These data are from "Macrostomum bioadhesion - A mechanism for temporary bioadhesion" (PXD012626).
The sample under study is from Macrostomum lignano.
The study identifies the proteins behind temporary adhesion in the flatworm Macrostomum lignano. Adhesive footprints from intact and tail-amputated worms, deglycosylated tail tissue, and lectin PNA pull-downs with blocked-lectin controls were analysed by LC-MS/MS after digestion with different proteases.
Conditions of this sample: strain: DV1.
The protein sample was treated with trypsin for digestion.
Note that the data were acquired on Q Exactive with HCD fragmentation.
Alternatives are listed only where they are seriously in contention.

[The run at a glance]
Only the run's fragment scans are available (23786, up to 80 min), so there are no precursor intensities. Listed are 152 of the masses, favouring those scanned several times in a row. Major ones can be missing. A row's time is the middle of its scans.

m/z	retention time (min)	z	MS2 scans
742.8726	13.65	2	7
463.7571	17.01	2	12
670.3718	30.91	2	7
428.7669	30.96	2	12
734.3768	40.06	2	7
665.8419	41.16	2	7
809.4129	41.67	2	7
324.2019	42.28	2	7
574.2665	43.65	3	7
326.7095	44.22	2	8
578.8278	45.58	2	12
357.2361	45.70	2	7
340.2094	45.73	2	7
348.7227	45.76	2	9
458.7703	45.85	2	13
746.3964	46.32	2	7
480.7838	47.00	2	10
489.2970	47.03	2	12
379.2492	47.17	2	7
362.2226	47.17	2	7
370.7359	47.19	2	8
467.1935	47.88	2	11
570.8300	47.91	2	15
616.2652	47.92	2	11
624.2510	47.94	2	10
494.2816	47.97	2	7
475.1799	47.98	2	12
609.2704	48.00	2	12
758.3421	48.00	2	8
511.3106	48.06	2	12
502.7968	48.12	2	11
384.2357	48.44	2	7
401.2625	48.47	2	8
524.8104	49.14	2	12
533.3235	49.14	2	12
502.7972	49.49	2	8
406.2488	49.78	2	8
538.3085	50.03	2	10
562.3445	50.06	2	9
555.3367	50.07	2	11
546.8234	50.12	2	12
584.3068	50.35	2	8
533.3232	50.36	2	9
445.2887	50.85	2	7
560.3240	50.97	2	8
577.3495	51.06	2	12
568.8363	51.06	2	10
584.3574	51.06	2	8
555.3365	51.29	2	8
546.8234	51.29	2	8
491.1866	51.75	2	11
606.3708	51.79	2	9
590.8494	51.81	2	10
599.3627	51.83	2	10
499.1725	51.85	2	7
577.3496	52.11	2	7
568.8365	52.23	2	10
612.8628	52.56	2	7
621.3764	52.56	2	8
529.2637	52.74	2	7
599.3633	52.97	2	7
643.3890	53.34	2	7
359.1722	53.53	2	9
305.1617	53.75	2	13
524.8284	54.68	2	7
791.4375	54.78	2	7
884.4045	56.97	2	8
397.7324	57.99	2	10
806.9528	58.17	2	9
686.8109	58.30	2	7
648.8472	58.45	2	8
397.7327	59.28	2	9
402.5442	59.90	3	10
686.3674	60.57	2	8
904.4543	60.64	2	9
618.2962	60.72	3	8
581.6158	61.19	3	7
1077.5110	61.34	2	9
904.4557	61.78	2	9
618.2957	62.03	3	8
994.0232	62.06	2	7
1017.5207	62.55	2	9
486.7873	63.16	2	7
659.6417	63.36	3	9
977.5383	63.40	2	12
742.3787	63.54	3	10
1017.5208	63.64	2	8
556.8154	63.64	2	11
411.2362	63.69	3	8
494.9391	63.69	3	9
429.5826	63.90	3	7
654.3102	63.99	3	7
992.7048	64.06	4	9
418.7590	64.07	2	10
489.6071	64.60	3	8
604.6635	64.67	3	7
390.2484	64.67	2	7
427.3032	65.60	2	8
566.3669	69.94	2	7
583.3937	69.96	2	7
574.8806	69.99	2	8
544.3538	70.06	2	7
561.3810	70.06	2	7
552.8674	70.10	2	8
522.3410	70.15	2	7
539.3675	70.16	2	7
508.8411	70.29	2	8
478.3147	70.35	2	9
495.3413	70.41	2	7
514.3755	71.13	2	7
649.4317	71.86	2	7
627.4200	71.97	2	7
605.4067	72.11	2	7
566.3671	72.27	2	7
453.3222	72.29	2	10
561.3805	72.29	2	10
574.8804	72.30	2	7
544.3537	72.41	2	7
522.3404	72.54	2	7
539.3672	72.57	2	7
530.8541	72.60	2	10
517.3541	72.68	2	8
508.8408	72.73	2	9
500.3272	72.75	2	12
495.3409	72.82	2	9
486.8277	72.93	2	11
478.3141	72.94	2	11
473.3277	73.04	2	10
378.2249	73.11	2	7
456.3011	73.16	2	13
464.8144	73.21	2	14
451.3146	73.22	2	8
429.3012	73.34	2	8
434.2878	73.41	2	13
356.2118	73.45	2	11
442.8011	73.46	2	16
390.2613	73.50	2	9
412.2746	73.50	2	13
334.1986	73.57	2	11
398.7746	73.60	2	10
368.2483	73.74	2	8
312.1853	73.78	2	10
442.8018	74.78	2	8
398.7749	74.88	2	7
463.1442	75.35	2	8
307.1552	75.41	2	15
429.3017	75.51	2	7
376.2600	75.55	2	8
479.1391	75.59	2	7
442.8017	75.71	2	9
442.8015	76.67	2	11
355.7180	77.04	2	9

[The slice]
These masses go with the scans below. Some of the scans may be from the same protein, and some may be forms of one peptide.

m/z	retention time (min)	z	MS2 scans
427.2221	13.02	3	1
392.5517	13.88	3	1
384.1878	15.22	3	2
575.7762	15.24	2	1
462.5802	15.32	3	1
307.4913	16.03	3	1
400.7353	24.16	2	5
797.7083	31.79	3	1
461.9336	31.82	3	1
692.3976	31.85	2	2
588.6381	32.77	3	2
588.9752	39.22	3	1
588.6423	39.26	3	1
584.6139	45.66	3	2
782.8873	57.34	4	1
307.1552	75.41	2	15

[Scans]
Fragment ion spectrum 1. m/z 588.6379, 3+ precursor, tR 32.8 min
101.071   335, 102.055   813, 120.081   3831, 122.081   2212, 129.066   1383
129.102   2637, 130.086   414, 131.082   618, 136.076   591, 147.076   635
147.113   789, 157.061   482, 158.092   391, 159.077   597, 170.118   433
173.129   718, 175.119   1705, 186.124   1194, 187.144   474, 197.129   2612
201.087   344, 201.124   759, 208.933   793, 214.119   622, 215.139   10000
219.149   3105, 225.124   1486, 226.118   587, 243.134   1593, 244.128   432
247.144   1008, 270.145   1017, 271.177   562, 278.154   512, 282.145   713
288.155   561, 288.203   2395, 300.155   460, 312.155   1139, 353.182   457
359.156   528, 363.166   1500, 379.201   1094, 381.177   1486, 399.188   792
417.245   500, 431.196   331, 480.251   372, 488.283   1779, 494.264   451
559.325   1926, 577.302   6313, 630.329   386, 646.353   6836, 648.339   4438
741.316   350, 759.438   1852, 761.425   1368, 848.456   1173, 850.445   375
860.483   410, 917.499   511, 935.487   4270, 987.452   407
Possible peptides:
#1 VFDKDQNGTISAAELR - near certain
From: EF-hand domain-containing protein (BOX15_Mlig006818g2, A0A267DJQ2)
Identified fragments: 101.071 is Q immonium; 102.055 is E immonium; 120.081 is F immonium; 158.092 is y1-NH3; 175.119 is y1; 219.149 is a2; 247.144 is b2; 271.177 is y2-NH3; 288.203 is y2; 359.156 is int(DKD); 417.245 is y3; 488.283 is y4; 559.325 is y5; 646.353 is y6; 759.438 is y7; 860.483 is y8; 917.499 is y9; 987.452 is b9-H2O
Likely interfering peptide: EISSLAPTTMK, charge 2, m/z 589.31; its peaks: 147.113 is y1; 243.134 is b2; 278.154 is y2; 379.201 is y3; 480.251 is y4; 577.302 is y5; 648.339 is y6; 761.425 is y7; 848.456 is y8; 935.487 is y9

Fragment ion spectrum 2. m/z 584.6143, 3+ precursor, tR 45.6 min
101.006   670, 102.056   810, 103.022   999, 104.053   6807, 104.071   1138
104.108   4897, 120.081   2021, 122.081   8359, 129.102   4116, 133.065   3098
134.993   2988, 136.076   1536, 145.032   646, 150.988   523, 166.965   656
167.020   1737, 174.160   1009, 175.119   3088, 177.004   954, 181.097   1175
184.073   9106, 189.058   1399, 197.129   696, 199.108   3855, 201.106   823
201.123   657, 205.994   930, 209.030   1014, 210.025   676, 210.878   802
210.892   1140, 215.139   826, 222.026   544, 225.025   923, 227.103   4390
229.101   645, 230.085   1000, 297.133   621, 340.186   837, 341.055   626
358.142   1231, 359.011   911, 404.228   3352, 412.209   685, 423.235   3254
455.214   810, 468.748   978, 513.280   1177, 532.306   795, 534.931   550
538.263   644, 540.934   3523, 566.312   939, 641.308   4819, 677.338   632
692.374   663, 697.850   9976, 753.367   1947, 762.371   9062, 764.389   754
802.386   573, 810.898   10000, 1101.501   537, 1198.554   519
Possible peptides:
#1 MPELDTEEIRDTFR - near certain
From: EF-hand domain-containing protein (BOX15_Mlig006818g2, A0A267DJQ2)
Identified fragments: 102.056 is E immonium; 104.053 is M immonium; 120.081 is F immonium; 175.119 is y1; 199.108 is int(PE-CO); 201.106 is a2; 227.103 is int(PE); 229.101 is b2; 340.186 is int(PEL); 358.142 is b3; 404.228 is y6^2; 423.235 is y3; 455.214 is int(PELD); 468.748 is y7^2; 538.263 is y4; 540.934 is y13^3; 641.308 is y10^2; 677.338 is y5-NH3; 697.850 is y11^2; 753.367 is y12-H2O^2; 762.371 is y12^2; 802.386 is y13-NH3^2; 810.898 is y13^2

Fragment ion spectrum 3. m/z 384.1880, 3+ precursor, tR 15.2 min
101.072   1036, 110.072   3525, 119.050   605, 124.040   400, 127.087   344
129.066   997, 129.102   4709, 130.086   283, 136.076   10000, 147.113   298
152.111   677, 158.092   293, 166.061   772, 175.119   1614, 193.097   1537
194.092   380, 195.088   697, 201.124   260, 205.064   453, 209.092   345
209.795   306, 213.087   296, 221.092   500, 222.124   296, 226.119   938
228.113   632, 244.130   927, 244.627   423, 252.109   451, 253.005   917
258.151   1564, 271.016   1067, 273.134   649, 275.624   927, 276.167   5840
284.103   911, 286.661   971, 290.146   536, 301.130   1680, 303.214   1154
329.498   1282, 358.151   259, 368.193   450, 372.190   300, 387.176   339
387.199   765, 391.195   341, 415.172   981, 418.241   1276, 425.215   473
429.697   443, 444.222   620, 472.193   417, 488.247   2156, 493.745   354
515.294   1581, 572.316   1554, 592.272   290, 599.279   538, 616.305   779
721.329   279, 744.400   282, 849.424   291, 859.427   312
Possible peptides:
#1 AGYDKQPDTR - near certain
From: EF-hand domain-containing protein (BOX15_Mlig006818g2, A0A267DJQ2)
Identified fragments: 101.072 is a2; 129.066 is b2; 136.076 is Y immonium; 158.092 is y1-NH3; 175.119 is y1; 244.627 is y4^2; 276.167 is y2; 372.190 is int(DKQ); 391.195 is y3; 488.247 is y4; 599.279 is y5-NH3; 616.305 is y5; 744.400 is y6; 859.427 is y7
Likely interfering peptide: YHGGYGPDRK, charge 3, m/z 383.85; its peaks: 147.113 is y1; 301.130 is b2; 303.214 is y2; 358.151 is b3; 415.172 is b4; 418.241 is y3; 515.294 is y4; 572.316 is y5; 849.424 is y8

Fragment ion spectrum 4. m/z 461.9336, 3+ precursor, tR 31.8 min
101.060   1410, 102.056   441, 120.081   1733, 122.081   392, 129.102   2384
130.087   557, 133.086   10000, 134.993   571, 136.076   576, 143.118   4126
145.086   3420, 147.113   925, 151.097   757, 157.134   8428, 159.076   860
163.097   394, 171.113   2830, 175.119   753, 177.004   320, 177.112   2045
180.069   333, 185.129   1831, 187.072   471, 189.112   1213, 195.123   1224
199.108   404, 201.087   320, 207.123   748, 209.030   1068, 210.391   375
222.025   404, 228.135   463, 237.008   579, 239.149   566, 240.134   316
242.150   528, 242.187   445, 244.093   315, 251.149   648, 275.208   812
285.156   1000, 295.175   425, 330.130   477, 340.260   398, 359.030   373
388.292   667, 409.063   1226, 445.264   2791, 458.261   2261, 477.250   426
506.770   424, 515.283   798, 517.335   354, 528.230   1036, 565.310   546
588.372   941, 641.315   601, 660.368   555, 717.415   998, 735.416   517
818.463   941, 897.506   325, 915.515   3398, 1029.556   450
Possible peptides:
#1 ALGLNPTEAEIKK - near certain
From: EF-hand domain-containing protein (BOX15_Mlig006818g2, A0A267DJQ2)
Identified fragments: 102.056 is E immonium; 129.102 is y1-H2O; 130.087 is y1-NH3; 147.113 is y1; 157.134 is a2; 185.129 is b2; 242.150 is b3; 275.208 is y2; 285.156 is int(GLN); 330.130 is int(EAE); 388.292 is y3; 458.261 is y8^2; 506.770 is y9-NH3^2; 515.283 is y9^2; 517.335 is y4; 528.230 is int(PTEAE); 588.372 is y5; 641.315 is int(PTEAEI); 717.415 is y6; 818.463 is y7; 897.506 is y8-H2O; 915.515 is y8; 1029.556 is y9

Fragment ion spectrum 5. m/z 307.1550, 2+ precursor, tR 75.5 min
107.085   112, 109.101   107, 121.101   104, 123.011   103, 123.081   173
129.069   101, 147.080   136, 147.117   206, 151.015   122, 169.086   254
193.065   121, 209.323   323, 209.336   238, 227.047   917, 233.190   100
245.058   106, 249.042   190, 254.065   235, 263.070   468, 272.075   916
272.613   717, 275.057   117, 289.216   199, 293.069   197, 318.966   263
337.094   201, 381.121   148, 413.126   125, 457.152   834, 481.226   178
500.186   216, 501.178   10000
Possible peptides: not identified

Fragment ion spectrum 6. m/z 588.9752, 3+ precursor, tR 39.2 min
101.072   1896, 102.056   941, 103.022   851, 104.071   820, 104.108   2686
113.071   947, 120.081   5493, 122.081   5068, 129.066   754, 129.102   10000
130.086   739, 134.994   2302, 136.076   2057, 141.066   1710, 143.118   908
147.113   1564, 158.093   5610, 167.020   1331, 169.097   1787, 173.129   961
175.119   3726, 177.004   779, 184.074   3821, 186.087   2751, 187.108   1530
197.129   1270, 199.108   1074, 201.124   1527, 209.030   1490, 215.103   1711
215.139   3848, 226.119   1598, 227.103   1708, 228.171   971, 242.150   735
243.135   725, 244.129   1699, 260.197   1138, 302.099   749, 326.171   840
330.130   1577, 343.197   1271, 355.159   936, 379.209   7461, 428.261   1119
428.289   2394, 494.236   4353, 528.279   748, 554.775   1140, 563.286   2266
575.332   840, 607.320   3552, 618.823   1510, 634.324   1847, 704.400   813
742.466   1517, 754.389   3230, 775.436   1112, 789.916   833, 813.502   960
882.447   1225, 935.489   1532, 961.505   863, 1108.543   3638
Possible peptides:
#1 NADKVKPEQFIDGFR with an M+1 precursor - near certain
From: EF-hand domain-containing protein (BOX15_Mlig006818g2, A0A267DJQ2)
Identified fragments: 101.072 is Q immonium; 102.056 is E immonium; 120.081 is F immonium; 158.093 is a2; 175.119 is y1; 186.087 is b2; 343.197 is int(DKV); 355.159 is int(PEQ); 379.209 is y3; 494.236 is y4; 528.279 is b5; 554.775 is y9^2; 607.320 is y5; 618.823 is y10^2; 754.389 is y6; 789.916 is y13^2; 882.447 is y7; 1108.543 is y9

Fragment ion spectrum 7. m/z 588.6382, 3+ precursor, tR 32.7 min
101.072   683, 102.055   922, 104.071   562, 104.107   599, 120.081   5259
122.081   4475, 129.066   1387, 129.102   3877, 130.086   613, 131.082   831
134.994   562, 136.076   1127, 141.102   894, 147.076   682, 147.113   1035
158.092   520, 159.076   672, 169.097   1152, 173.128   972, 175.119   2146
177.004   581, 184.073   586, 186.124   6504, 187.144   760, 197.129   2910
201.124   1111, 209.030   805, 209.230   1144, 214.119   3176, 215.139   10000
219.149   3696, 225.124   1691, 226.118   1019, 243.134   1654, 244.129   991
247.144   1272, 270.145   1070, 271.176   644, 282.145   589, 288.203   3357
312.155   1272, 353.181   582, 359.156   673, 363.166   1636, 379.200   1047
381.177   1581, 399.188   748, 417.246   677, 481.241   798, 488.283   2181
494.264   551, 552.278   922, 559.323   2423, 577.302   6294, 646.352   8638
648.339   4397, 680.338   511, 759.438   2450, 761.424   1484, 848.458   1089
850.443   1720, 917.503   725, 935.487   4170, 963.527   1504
Same precursor as scan 1 and at about the same time. Shared peaks include scan 1's y1, y2, y3, y4, y5, y6, y7 and y9.
Possible peptides:
#1 VFDKDQNGTISAAELR - near certain
From: EF-hand domain-containing protein (BOX15_Mlig006818g2, A0A267DJQ2)
Identified fragments: 101.072 is Q immonium; 102.055 is E immonium; 120.081 is F immonium; 158.092 is y1-NH3; 175.119 is y1; 219.149 is a2; 247.144 is b2; 271.176 is y2-NH3; 288.203 is y2; 359.156 is int(DKD); 417.246 is y3; 488.283 is y4; 559.323 is y5; 646.352 is y6; 759.438 is y7; 917.503 is y9
Likely interfering peptide: EISSLAPTTMK, charge 2, m/z 589.31; its peaks: 147.113 is y1; 243.134 is b2; 379.200 is y3; 577.302 is y5; 648.339 is y6; 761.424 is y7; 848.458 is y8; 935.487 is y9

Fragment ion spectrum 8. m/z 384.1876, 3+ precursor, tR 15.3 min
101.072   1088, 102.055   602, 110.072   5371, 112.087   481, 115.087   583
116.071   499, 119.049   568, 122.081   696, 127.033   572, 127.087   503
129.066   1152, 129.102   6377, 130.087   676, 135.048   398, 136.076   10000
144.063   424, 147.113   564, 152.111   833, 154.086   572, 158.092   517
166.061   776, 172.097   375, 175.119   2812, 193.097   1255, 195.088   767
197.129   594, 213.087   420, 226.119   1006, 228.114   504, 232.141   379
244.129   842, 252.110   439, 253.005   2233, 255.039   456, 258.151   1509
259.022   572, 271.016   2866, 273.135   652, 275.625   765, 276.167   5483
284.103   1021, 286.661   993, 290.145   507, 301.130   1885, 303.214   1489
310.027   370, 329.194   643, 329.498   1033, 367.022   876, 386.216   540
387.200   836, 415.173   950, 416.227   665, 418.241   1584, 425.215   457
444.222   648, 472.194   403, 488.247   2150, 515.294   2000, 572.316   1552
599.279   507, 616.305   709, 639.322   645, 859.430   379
The same precursor as scan 3 and at about the same time. The peaks in common include that scan's b2, y1, y2, y4, y5 and y7.
Possible peptides:
#1 AGYDKQPDTR - very likely
From: EF-hand domain-containing protein (BOX15_Mlig006818g2, A0A267DJQ2)
Identified fragments: 101.072 is a2; 112.087 is R-NH3 immonium; 129.066 is b2; 136.076 is Y immonium; 158.092 is y1-NH3; 175.119 is y1; 276.167 is y2; 488.247 is y4; 599.279 is y5-NH3; 616.305 is y5; 859.430 is y7
Likely interfering peptide: YHGGYGPDRK, charge 3, m/z 383.85; its peaks: 147.113 is y1; 301.130 is b2; 303.214 is y2; 415.173 is b4; 418.241 is y3; 515.294 is y4; 572.316 is y5

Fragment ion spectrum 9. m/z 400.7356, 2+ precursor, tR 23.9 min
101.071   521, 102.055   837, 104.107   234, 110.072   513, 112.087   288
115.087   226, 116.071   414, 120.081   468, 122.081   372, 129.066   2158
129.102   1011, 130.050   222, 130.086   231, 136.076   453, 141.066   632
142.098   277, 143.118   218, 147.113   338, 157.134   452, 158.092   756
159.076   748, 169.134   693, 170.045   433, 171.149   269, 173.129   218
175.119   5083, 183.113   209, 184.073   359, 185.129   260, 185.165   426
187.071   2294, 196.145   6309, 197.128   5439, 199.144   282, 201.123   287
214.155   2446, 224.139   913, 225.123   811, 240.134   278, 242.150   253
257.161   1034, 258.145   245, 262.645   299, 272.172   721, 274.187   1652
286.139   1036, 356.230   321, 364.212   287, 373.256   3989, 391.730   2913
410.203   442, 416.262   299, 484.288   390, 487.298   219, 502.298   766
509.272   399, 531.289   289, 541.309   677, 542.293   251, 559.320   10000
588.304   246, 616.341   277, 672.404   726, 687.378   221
Possible peptides:
#1 QIGEVVR - near certain
From: EF-hand domain-containing protein (BOX15_Mlig006818g2, A0A267DJQ2)
Identified fragments: 101.071 is a1; 102.055 is E immonium; 112.087 is R-NH3 immonium; 158.092 is y1-NH3; 159.076 is int(GE-CO); 171.149 is int(VV-CO); 175.119 is y1; 187.071 is int(GE); 199.144 is int(VV); 214.155 is a2; 224.139 is b2-H2O; 225.123 is b2-NH3; 242.150 is b2; 257.161 is y2-NH3; 274.187 is y2; 286.139 is int(GEV); 356.230 is y3-NH3; 373.256 is y3; 391.730 is precursor-H2O^2; 410.203 is b4-H2O; 484.288 is y4-H2O; 502.298 is y4; 509.272 is b5-H2O; 541.309 is y5-H2O; 542.293 is y5-NH3; 559.320 is y5; 672.404 is y6

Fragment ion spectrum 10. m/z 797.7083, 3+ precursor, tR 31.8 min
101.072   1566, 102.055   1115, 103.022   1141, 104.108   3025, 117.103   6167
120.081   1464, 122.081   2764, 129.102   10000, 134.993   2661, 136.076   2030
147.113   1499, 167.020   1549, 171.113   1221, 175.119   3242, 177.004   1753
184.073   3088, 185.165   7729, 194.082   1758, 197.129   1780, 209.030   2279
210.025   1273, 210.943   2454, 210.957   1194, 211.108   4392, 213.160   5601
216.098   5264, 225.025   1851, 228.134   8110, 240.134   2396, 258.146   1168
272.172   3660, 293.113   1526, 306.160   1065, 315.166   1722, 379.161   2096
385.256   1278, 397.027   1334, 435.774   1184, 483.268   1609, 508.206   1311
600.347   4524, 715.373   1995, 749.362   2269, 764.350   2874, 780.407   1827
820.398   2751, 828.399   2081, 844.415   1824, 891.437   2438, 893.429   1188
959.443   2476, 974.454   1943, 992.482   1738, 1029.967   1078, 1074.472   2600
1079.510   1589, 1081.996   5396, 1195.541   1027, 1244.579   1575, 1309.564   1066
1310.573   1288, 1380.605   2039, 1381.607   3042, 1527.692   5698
Possible peptides:
#1 VQSQYEKPGEGLDDEDSQLPR with an M+1 precursor - near certain
From: AP-3 complex subunit delta domain-containing protein (BOX15_Mlig031299g1, A0A267E6T7)
Identified fragments: 101.072 is Q immonium; 102.055 is E immonium; 136.076 is Y immonium; 175.119 is y1; 211.108 is b2-NH3; 228.134 is b2; 272.172 is y2; 315.166 is b3; 379.161 is int(SQY); 385.256 is y3; 508.206 is int(SQYE); 600.347 is y5; 715.373 is y6; 764.350 is y14^2; 828.399 is y15^2; 844.415 is y7; 959.443 is y8; 974.454 is y17^2; 1029.967 is y18-NH3^2; 1074.472 is y9; 1081.996 is y19^2; 1244.579 is y11; 1527.692 is y14

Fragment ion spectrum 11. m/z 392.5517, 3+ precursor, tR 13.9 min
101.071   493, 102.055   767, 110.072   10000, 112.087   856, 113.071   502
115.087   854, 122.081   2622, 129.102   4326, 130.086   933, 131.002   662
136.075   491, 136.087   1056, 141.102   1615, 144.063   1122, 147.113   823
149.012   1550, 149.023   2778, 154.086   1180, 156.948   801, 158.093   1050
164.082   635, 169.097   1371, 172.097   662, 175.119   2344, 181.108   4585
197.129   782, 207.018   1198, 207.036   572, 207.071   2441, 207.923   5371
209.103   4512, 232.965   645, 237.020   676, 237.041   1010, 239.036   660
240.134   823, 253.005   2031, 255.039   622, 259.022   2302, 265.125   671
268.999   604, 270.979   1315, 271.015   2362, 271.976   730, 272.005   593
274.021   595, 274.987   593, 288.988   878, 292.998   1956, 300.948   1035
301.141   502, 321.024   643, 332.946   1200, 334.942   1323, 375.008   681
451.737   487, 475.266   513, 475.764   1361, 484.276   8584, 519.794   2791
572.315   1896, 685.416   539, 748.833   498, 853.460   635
Possible peptides:
#1 HAPAARPSGVGR - very likely
From: PDZ domain-containing protein (BOX15_Mlig012508g1, A0A267FTE1)
Identified fragments: 110.072 is H immonium; 112.087 is R-NH3 immonium; 158.093 is y1-NH3; 175.119 is y1; 181.108 is a2; 209.103 is b2; 240.134 is int(APA); 475.266 is y5; 475.764 is y10-NH3^2; 484.276 is y10^2; 519.794 is y11^2; 572.315 is y6; 853.460 is y9-NH3

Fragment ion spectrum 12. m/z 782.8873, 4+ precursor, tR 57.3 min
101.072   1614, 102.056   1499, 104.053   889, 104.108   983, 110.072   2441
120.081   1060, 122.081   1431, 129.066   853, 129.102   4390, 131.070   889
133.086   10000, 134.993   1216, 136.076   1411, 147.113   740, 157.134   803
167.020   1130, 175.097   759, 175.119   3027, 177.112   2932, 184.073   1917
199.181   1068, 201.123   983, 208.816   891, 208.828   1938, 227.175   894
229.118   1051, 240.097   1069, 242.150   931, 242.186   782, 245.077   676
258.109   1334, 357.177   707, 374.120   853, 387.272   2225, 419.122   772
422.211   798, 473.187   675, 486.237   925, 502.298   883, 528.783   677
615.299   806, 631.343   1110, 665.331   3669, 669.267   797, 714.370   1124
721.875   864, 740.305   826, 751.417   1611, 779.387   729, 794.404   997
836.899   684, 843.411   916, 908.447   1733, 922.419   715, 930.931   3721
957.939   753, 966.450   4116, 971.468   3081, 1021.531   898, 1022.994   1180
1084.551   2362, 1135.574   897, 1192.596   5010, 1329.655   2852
Possible peptides:
#1 LKDEEVEQLLAGMDDIHGNINYEDLVR - near certain
From: EF-hand domain-containing protein (BOX15_Mlig006818g2, A0A267DJQ2)
Identified fragments: 101.072 is Q immonium; 102.056 is E immonium; 104.053 is M immonium; 110.072 is H immonium; 129.066 is int(AG); 136.076 is Y immonium; 175.119 is y1; 199.181 is int(LL-CO); 201.123 is int(EV-CO); 227.175 is int(LL); 229.118 is int(EV); 240.097 is int(EQ-H2O); 242.150 is int(QL); 242.186 is b2; 245.077 is int(DE); 258.109 is int(EQ); 357.177 is int(VEQ); 374.120 is int(DEE); 387.272 is y3; 419.122 is int(GMDD); 422.211 is b7^2; 473.187 is int(DEEV); 486.237 is b8^2; 502.298 is y4; 615.299 is b5; 631.343 is y5; 665.331 is y11^2; 714.370 is b6; 721.875 is y12^2; 779.387 is y13^2; 794.404 is y6; 836.899 is y14^2; 843.411 is b7; 908.447 is y7; 922.419 is y16-NH3^2; 930.931 is y16^2; 957.939 is y17-NH3^2; 966.450 is y17^2; 971.468 is b8; 1021.531 is y8; 1022.994 is y18^2; 1084.551 is b9; 1135.574 is y9; 1192.596 is y10; 1329.655 is y11

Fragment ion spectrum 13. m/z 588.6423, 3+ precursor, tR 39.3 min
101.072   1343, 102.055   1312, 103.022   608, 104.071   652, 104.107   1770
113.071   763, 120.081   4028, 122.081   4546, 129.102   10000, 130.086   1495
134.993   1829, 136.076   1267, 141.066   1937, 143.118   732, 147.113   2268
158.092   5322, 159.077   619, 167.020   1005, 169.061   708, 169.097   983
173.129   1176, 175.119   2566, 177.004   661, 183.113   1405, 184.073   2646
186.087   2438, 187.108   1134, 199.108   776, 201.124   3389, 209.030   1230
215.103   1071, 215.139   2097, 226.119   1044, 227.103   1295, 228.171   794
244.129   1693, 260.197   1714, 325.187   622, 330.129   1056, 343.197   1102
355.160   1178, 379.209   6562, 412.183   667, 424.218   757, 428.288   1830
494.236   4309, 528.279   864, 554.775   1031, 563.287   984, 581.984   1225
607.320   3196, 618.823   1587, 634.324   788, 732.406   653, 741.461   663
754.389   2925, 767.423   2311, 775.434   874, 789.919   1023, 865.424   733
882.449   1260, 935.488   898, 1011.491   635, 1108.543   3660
Possible peptides:
#1 NADKVKPEQFIDGFR - near certain
From: EF-hand domain-containing protein (BOX15_Mlig006818g2, A0A267DJQ2)
Identified fragments: 101.072 is Q immonium; 102.055 is E immonium; 120.081 is F immonium; 158.092 is a2; 169.061 is b2-NH3; 175.119 is y1; 186.087 is b2; 343.197 is int(DKV); 355.160 is int(PEQ); 379.209 is y3; 412.183 is b4-NH3; 494.236 is y4; 528.279 is b5; 554.775 is y9^2; 607.320 is y5; 618.823 is y10^2; 732.406 is y12^2; 754.389 is y6; 789.919 is y13^2; 865.424 is y7-NH3; 882.449 is y7; 1011.491 is y8; 1108.543 is y9

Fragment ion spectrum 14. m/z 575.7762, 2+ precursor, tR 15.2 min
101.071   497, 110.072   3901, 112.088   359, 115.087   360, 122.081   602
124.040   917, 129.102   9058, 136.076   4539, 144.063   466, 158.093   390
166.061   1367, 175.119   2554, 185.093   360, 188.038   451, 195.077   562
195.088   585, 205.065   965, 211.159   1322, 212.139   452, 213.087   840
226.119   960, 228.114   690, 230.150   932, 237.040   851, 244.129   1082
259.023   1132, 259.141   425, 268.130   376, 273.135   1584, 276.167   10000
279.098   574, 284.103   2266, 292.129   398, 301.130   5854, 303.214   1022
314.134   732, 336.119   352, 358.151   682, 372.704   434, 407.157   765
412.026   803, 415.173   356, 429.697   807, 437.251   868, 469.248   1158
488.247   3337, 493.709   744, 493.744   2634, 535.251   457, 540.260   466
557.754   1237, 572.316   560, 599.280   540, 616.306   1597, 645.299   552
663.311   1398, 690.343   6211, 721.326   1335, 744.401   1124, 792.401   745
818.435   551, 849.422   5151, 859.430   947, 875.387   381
The same neutral mass as scan 8, at another charge and at about the same time. Recurring here: scan 8's y1, y2, y4, y5 and y7.
Possible peptides:
#1 AGYDKQPDTR - near certain
From: EF-hand domain-containing protein (BOX15_Mlig006818g2, A0A267DJQ2)
Identified fragments: 101.071 is a2; 112.088 is R-NH3 immonium; 136.076 is Y immonium; 158.093 is y1-NH3; 175.119 is y1; 259.141 is y2-NH3; 268.130 is b5^2; 276.167 is y2; 292.129 is b3; 314.134 is int(PDT); 336.119 is int(GYD); 372.704 is y6^2; 407.157 is b4; 488.247 is y4; 535.251 is b5; 540.260 is y9^2; 599.280 is y5-NH3; 616.306 is y5; 645.299 is b6-H2O; 663.311 is b6; 744.401 is y6; 859.430 is y7; 875.387 is b8
Likely interfering peptide: YHGGYGPDRK, charge 2, m/z 575.28; its peaks: 301.130 is b2; 303.214 is y2; 358.151 is b3; 415.173 is b4; 572.316 is y5; 792.401 is y7; 849.422 is y8

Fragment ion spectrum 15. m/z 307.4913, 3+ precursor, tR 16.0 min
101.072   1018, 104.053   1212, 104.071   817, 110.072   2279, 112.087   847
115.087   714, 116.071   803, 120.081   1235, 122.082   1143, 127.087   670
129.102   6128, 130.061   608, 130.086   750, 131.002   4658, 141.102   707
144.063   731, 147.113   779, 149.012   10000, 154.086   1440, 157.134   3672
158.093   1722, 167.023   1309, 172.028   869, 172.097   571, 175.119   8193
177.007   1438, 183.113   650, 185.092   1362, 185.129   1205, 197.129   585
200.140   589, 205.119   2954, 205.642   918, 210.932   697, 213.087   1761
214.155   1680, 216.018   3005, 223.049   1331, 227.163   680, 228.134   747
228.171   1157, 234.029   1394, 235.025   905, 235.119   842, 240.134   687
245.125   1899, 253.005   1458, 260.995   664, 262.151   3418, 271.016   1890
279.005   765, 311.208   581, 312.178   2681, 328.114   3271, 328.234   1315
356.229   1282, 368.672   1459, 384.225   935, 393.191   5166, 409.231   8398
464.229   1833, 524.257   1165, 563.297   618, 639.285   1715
Possible peptides:
#1 LAPDDPHR - near certain
From: AP-3 complex subunit delta domain-containing protein (BOX15_Mlig031299g1, A0A267E6T7)
Identified fragments: 110.072 is H immonium; 112.087 is R-NH3 immonium; 157.134 is a2; 158.093 is y1-NH3; 175.119 is y1; 185.129 is b2; 205.119 is y3^2; 312.178 is y2; 328.114 is int(PDD); 368.672 is y6^2; 409.231 is y3; 524.257 is y4; 639.285 is y5
Likely interfering peptide: VKQVAMSR, charge 3, m/z 306.85; its peaks: 228.171 is b2; 262.151 is y2; 356.229 is b3; 393.191 is y3; 464.229 is y4; 563.297 is y5

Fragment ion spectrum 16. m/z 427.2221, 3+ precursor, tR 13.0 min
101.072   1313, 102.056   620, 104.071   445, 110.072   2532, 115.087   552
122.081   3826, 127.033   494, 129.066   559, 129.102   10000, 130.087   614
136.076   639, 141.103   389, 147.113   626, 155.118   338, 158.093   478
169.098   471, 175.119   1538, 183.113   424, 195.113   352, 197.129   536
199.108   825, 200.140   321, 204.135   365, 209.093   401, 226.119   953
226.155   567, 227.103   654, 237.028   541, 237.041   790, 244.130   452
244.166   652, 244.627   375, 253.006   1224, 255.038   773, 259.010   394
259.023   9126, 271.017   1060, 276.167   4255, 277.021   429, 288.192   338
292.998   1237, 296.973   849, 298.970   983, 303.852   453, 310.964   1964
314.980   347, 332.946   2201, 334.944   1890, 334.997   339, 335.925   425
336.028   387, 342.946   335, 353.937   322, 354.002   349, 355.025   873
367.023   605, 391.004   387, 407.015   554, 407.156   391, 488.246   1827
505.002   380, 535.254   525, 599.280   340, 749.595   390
Possible peptides:
#1 KAGYDKQPDTR with an M+1 precursor - near certain
From: EF-hand domain-containing protein (BOX15_Mlig006818g2, A0A267DJQ2)
Identified fragments: 101.072 is Q immonium; 136.076 is Y immonium; 158.093 is y1-NH3; 175.119 is y1; 183.113 is b2-NH3; 200.140 is b2; 244.627 is y4^2; 276.167 is y2; 488.246 is y4; 535.254 is b5; 599.280 is y5-NH3

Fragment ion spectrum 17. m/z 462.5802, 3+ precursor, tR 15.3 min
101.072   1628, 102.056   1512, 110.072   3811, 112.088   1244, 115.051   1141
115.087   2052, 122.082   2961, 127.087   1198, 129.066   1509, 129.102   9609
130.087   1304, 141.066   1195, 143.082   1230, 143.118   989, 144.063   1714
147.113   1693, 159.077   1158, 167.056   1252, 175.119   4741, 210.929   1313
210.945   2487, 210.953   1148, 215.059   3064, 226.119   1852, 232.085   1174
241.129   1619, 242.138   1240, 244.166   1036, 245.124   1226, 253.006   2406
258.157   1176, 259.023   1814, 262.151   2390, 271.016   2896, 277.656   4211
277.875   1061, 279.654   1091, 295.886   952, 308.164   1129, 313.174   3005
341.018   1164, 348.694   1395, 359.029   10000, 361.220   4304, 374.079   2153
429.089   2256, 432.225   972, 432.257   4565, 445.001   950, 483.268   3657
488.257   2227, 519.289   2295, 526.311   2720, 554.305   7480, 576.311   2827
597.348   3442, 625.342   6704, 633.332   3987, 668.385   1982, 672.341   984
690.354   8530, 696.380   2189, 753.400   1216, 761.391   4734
Possible peptides:
#1 TRPQAAAGGGSAVSR - near certain
From: Rho-GAP domain-containing protein (A0A1I8I667)
Identified fragments: 101.072 is Q immonium; 112.088 is R-NH3 immonium; 115.051 is int(GG); 115.087 is int(AA-CO); 129.066 is int(AG); 141.066 is int(SA-H2O); 143.082 is int(AA); 159.077 is int(SA); 175.119 is y1; 226.119 is int(PQ); 241.129 is b2-NH3; 242.138 is b4^2; 245.124 is y2-NH3; 258.157 is b2; 262.151 is y2; 277.656 is b5^2; 279.654 is y6-H2O^2; 308.164 is y7-H2O^2; 313.174 is b6^2; 348.694 is b7^2; 361.220 is y3; 432.257 is y4; 483.268 is b4; 519.289 is y5; 526.311 is a5; 554.305 is b5; 576.311 is y6; 597.348 is a6; 625.342 is b6; 633.332 is y7; 668.385 is a7; 672.341 is y8-H2O; 690.354 is y8; 696.380 is b7; 753.400 is b8; 761.391 is y9

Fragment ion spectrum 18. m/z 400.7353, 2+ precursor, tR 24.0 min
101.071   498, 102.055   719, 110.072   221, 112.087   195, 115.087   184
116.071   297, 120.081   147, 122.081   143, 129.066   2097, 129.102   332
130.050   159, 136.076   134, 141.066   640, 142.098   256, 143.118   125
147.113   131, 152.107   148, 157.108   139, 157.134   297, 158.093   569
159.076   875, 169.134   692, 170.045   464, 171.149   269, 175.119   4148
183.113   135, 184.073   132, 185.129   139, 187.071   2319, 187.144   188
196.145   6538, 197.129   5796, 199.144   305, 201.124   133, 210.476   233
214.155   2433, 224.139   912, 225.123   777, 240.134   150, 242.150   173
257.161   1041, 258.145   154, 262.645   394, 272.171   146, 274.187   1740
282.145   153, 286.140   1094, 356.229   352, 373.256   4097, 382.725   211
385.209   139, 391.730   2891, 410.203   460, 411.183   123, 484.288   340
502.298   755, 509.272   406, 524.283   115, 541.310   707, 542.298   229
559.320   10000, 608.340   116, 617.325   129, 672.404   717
Same precursor as scan 9 and at about the same time. The peaks in common include scan 9's b2, y1, y2, y3, y4, y5 and y6.
Possible peptides:
#1 QIGEVVR - near certain
From: EF-hand domain-containing protein (BOX15_Mlig006818g2, A0A267DJQ2)
Identified fragments: 101.071 is a1; 102.055 is E immonium; 112.087 is R-NH3 immonium; 157.108 is y1-H2O; 158.093 is y1-NH3; 159.076 is int(GE-CO); 171.149 is int(VV-CO); 175.119 is y1; 187.071 is int(GE); 199.144 is int(VV); 214.155 is a2; 224.139 is b2-H2O; 225.123 is b2-NH3; 242.150 is b2; 257.161 is y2-NH3; 274.187 is y2; 282.145 is b3-NH3; 286.140 is int(GEV); 356.229 is y3-NH3; 373.256 is y3; 385.209 is int(GEVV); 391.730 is precursor-H2O^2; 410.203 is b4-H2O; 411.183 is b4-NH3; 484.288 is y4-H2O; 502.298 is y4; 509.272 is b5-H2O; 541.310 is y5-H2O; 542.298 is y5-NH3; 559.320 is y5; 608.340 is b6-H2O; 672.404 is y6

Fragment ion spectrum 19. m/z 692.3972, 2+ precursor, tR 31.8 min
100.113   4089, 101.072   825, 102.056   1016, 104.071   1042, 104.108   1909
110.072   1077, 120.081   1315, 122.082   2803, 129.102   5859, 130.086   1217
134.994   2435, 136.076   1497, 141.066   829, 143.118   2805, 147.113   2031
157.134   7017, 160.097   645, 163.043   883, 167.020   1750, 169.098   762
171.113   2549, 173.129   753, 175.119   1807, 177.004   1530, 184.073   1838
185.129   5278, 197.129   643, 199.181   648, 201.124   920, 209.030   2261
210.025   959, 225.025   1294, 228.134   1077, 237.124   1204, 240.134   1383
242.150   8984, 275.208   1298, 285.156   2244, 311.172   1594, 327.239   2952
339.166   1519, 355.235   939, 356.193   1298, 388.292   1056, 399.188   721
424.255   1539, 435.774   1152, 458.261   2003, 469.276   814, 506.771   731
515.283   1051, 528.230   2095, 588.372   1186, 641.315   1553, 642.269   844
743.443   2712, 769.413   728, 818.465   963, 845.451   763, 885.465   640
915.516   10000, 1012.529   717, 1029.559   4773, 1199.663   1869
The same neutral mass as scan 4, in a different charge state and at about the same time. The peaks in common include scan 4's y2, y3, y5, y7, y8, y8^2, y9 and y9^2.
Possible peptides:
#1 ALGLNPTEAEIKK - near certain
From: EF-hand domain-containing protein (BOX15_Mlig006818g2, A0A267DJQ2)
Identified fragments: 102.056 is E immonium; 129.102 is y1-H2O; 130.086 is y1-NH3; 143.118 is int(LG-CO); 147.113 is y1; 157.134 is a2; 171.113 is int(LG); 185.129 is b2; 228.134 is int(LN); 242.150 is b3; 275.208 is y2; 285.156 is int(GLN); 327.239 is a4; 355.235 is b4; 388.292 is y3; 399.188 is int(PTEA); 458.261 is y8^2; 469.276 is b5; 506.771 is y9-NH3^2; 515.283 is y9^2; 528.230 is int(PTEAE); 588.372 is y5; 641.315 is int(PTEAEI); 818.465 is y7; 915.516 is y8; 1012.529 is y9-NH3; 1029.559 is y9; 1199.663 is y11

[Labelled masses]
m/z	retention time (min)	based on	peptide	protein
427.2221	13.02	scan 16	KAGYDKQPDTR with an M+1 precursor	EF-hand domain-containing protein (A0A267DJQ2)
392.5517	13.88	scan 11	HAPAARPSGVGR	PDZ domain-containing protein (A0A267FTE1)
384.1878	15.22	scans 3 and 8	AGYDKQPDTR	EF-hand domain-containing protein (A0A267DJQ2)
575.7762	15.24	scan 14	AGYDKQPDTR	EF-hand domain-containing protein (A0A267DJQ2)
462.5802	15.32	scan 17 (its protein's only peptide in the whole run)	TRPQAAAGGGSAVSR	Rho-GAP domain-containing protein (A0A1I8I667) (rests on one peptide)
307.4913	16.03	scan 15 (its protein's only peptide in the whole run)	LAPDDPHR	AP-3 complex subunit delta domain-containing protein (A0A267E6T7) (rests on one peptide)
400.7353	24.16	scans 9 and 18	QIGEVVR	EF-hand domain-containing protein (A0A267DJQ2)
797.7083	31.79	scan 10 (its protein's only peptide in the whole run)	VQSQYEKPGEGLDDEDSQLPR with an M+1 precursor	AP-3 complex subunit delta domain-containing protein (A0A267E6T7) (rests on one peptide)
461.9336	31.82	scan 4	ALGLNPTEAEIKK	EF-hand domain-containing protein (A0A267DJQ2)
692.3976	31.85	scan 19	ALGLNPTEAEIKK	EF-hand domain-containing protein (A0A267DJQ2)
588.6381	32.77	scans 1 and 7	VFDKDQNGTISAAELR	EF-hand domain-containing protein (A0A267DJQ2)
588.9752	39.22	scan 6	NADKVKPEQFIDGFR with an M+1 precursor	EF-hand domain-containing protein (A0A267DJQ2)
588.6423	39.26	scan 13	NADKVKPEQFIDGFR	EF-hand domain-containing protein (A0A267DJQ2)
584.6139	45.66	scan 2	MPELDTEEIRDTFR	EF-hand domain-containing protein (A0A267DJQ2)
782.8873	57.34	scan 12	LKDEEVEQLLAGMDDIHGNINYEDLVR	EF-hand domain-containing protein (A0A267DJQ2)
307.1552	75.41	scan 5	unlabelled	-

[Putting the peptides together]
- Scans 1, 2, 3, 4, 6, 7, 8, 9, 12, 13, 14, 16, 18 and 19: 8 peptides of EF-hand domain-containing protein (BOX15_Mlig006818g2, A0A267DJQ2). These scans cover residues 16-29, 43-72, 88-118 and 128-154 of its 159 residues.
- Scans 10 and 15: 2 peptides of AP-3 complex subunit delta domain-containing protein (BOX15_Mlig031299g1, A0A267E6T7). These scans cover residues 806-826 and 951-958 of its 1294 residues.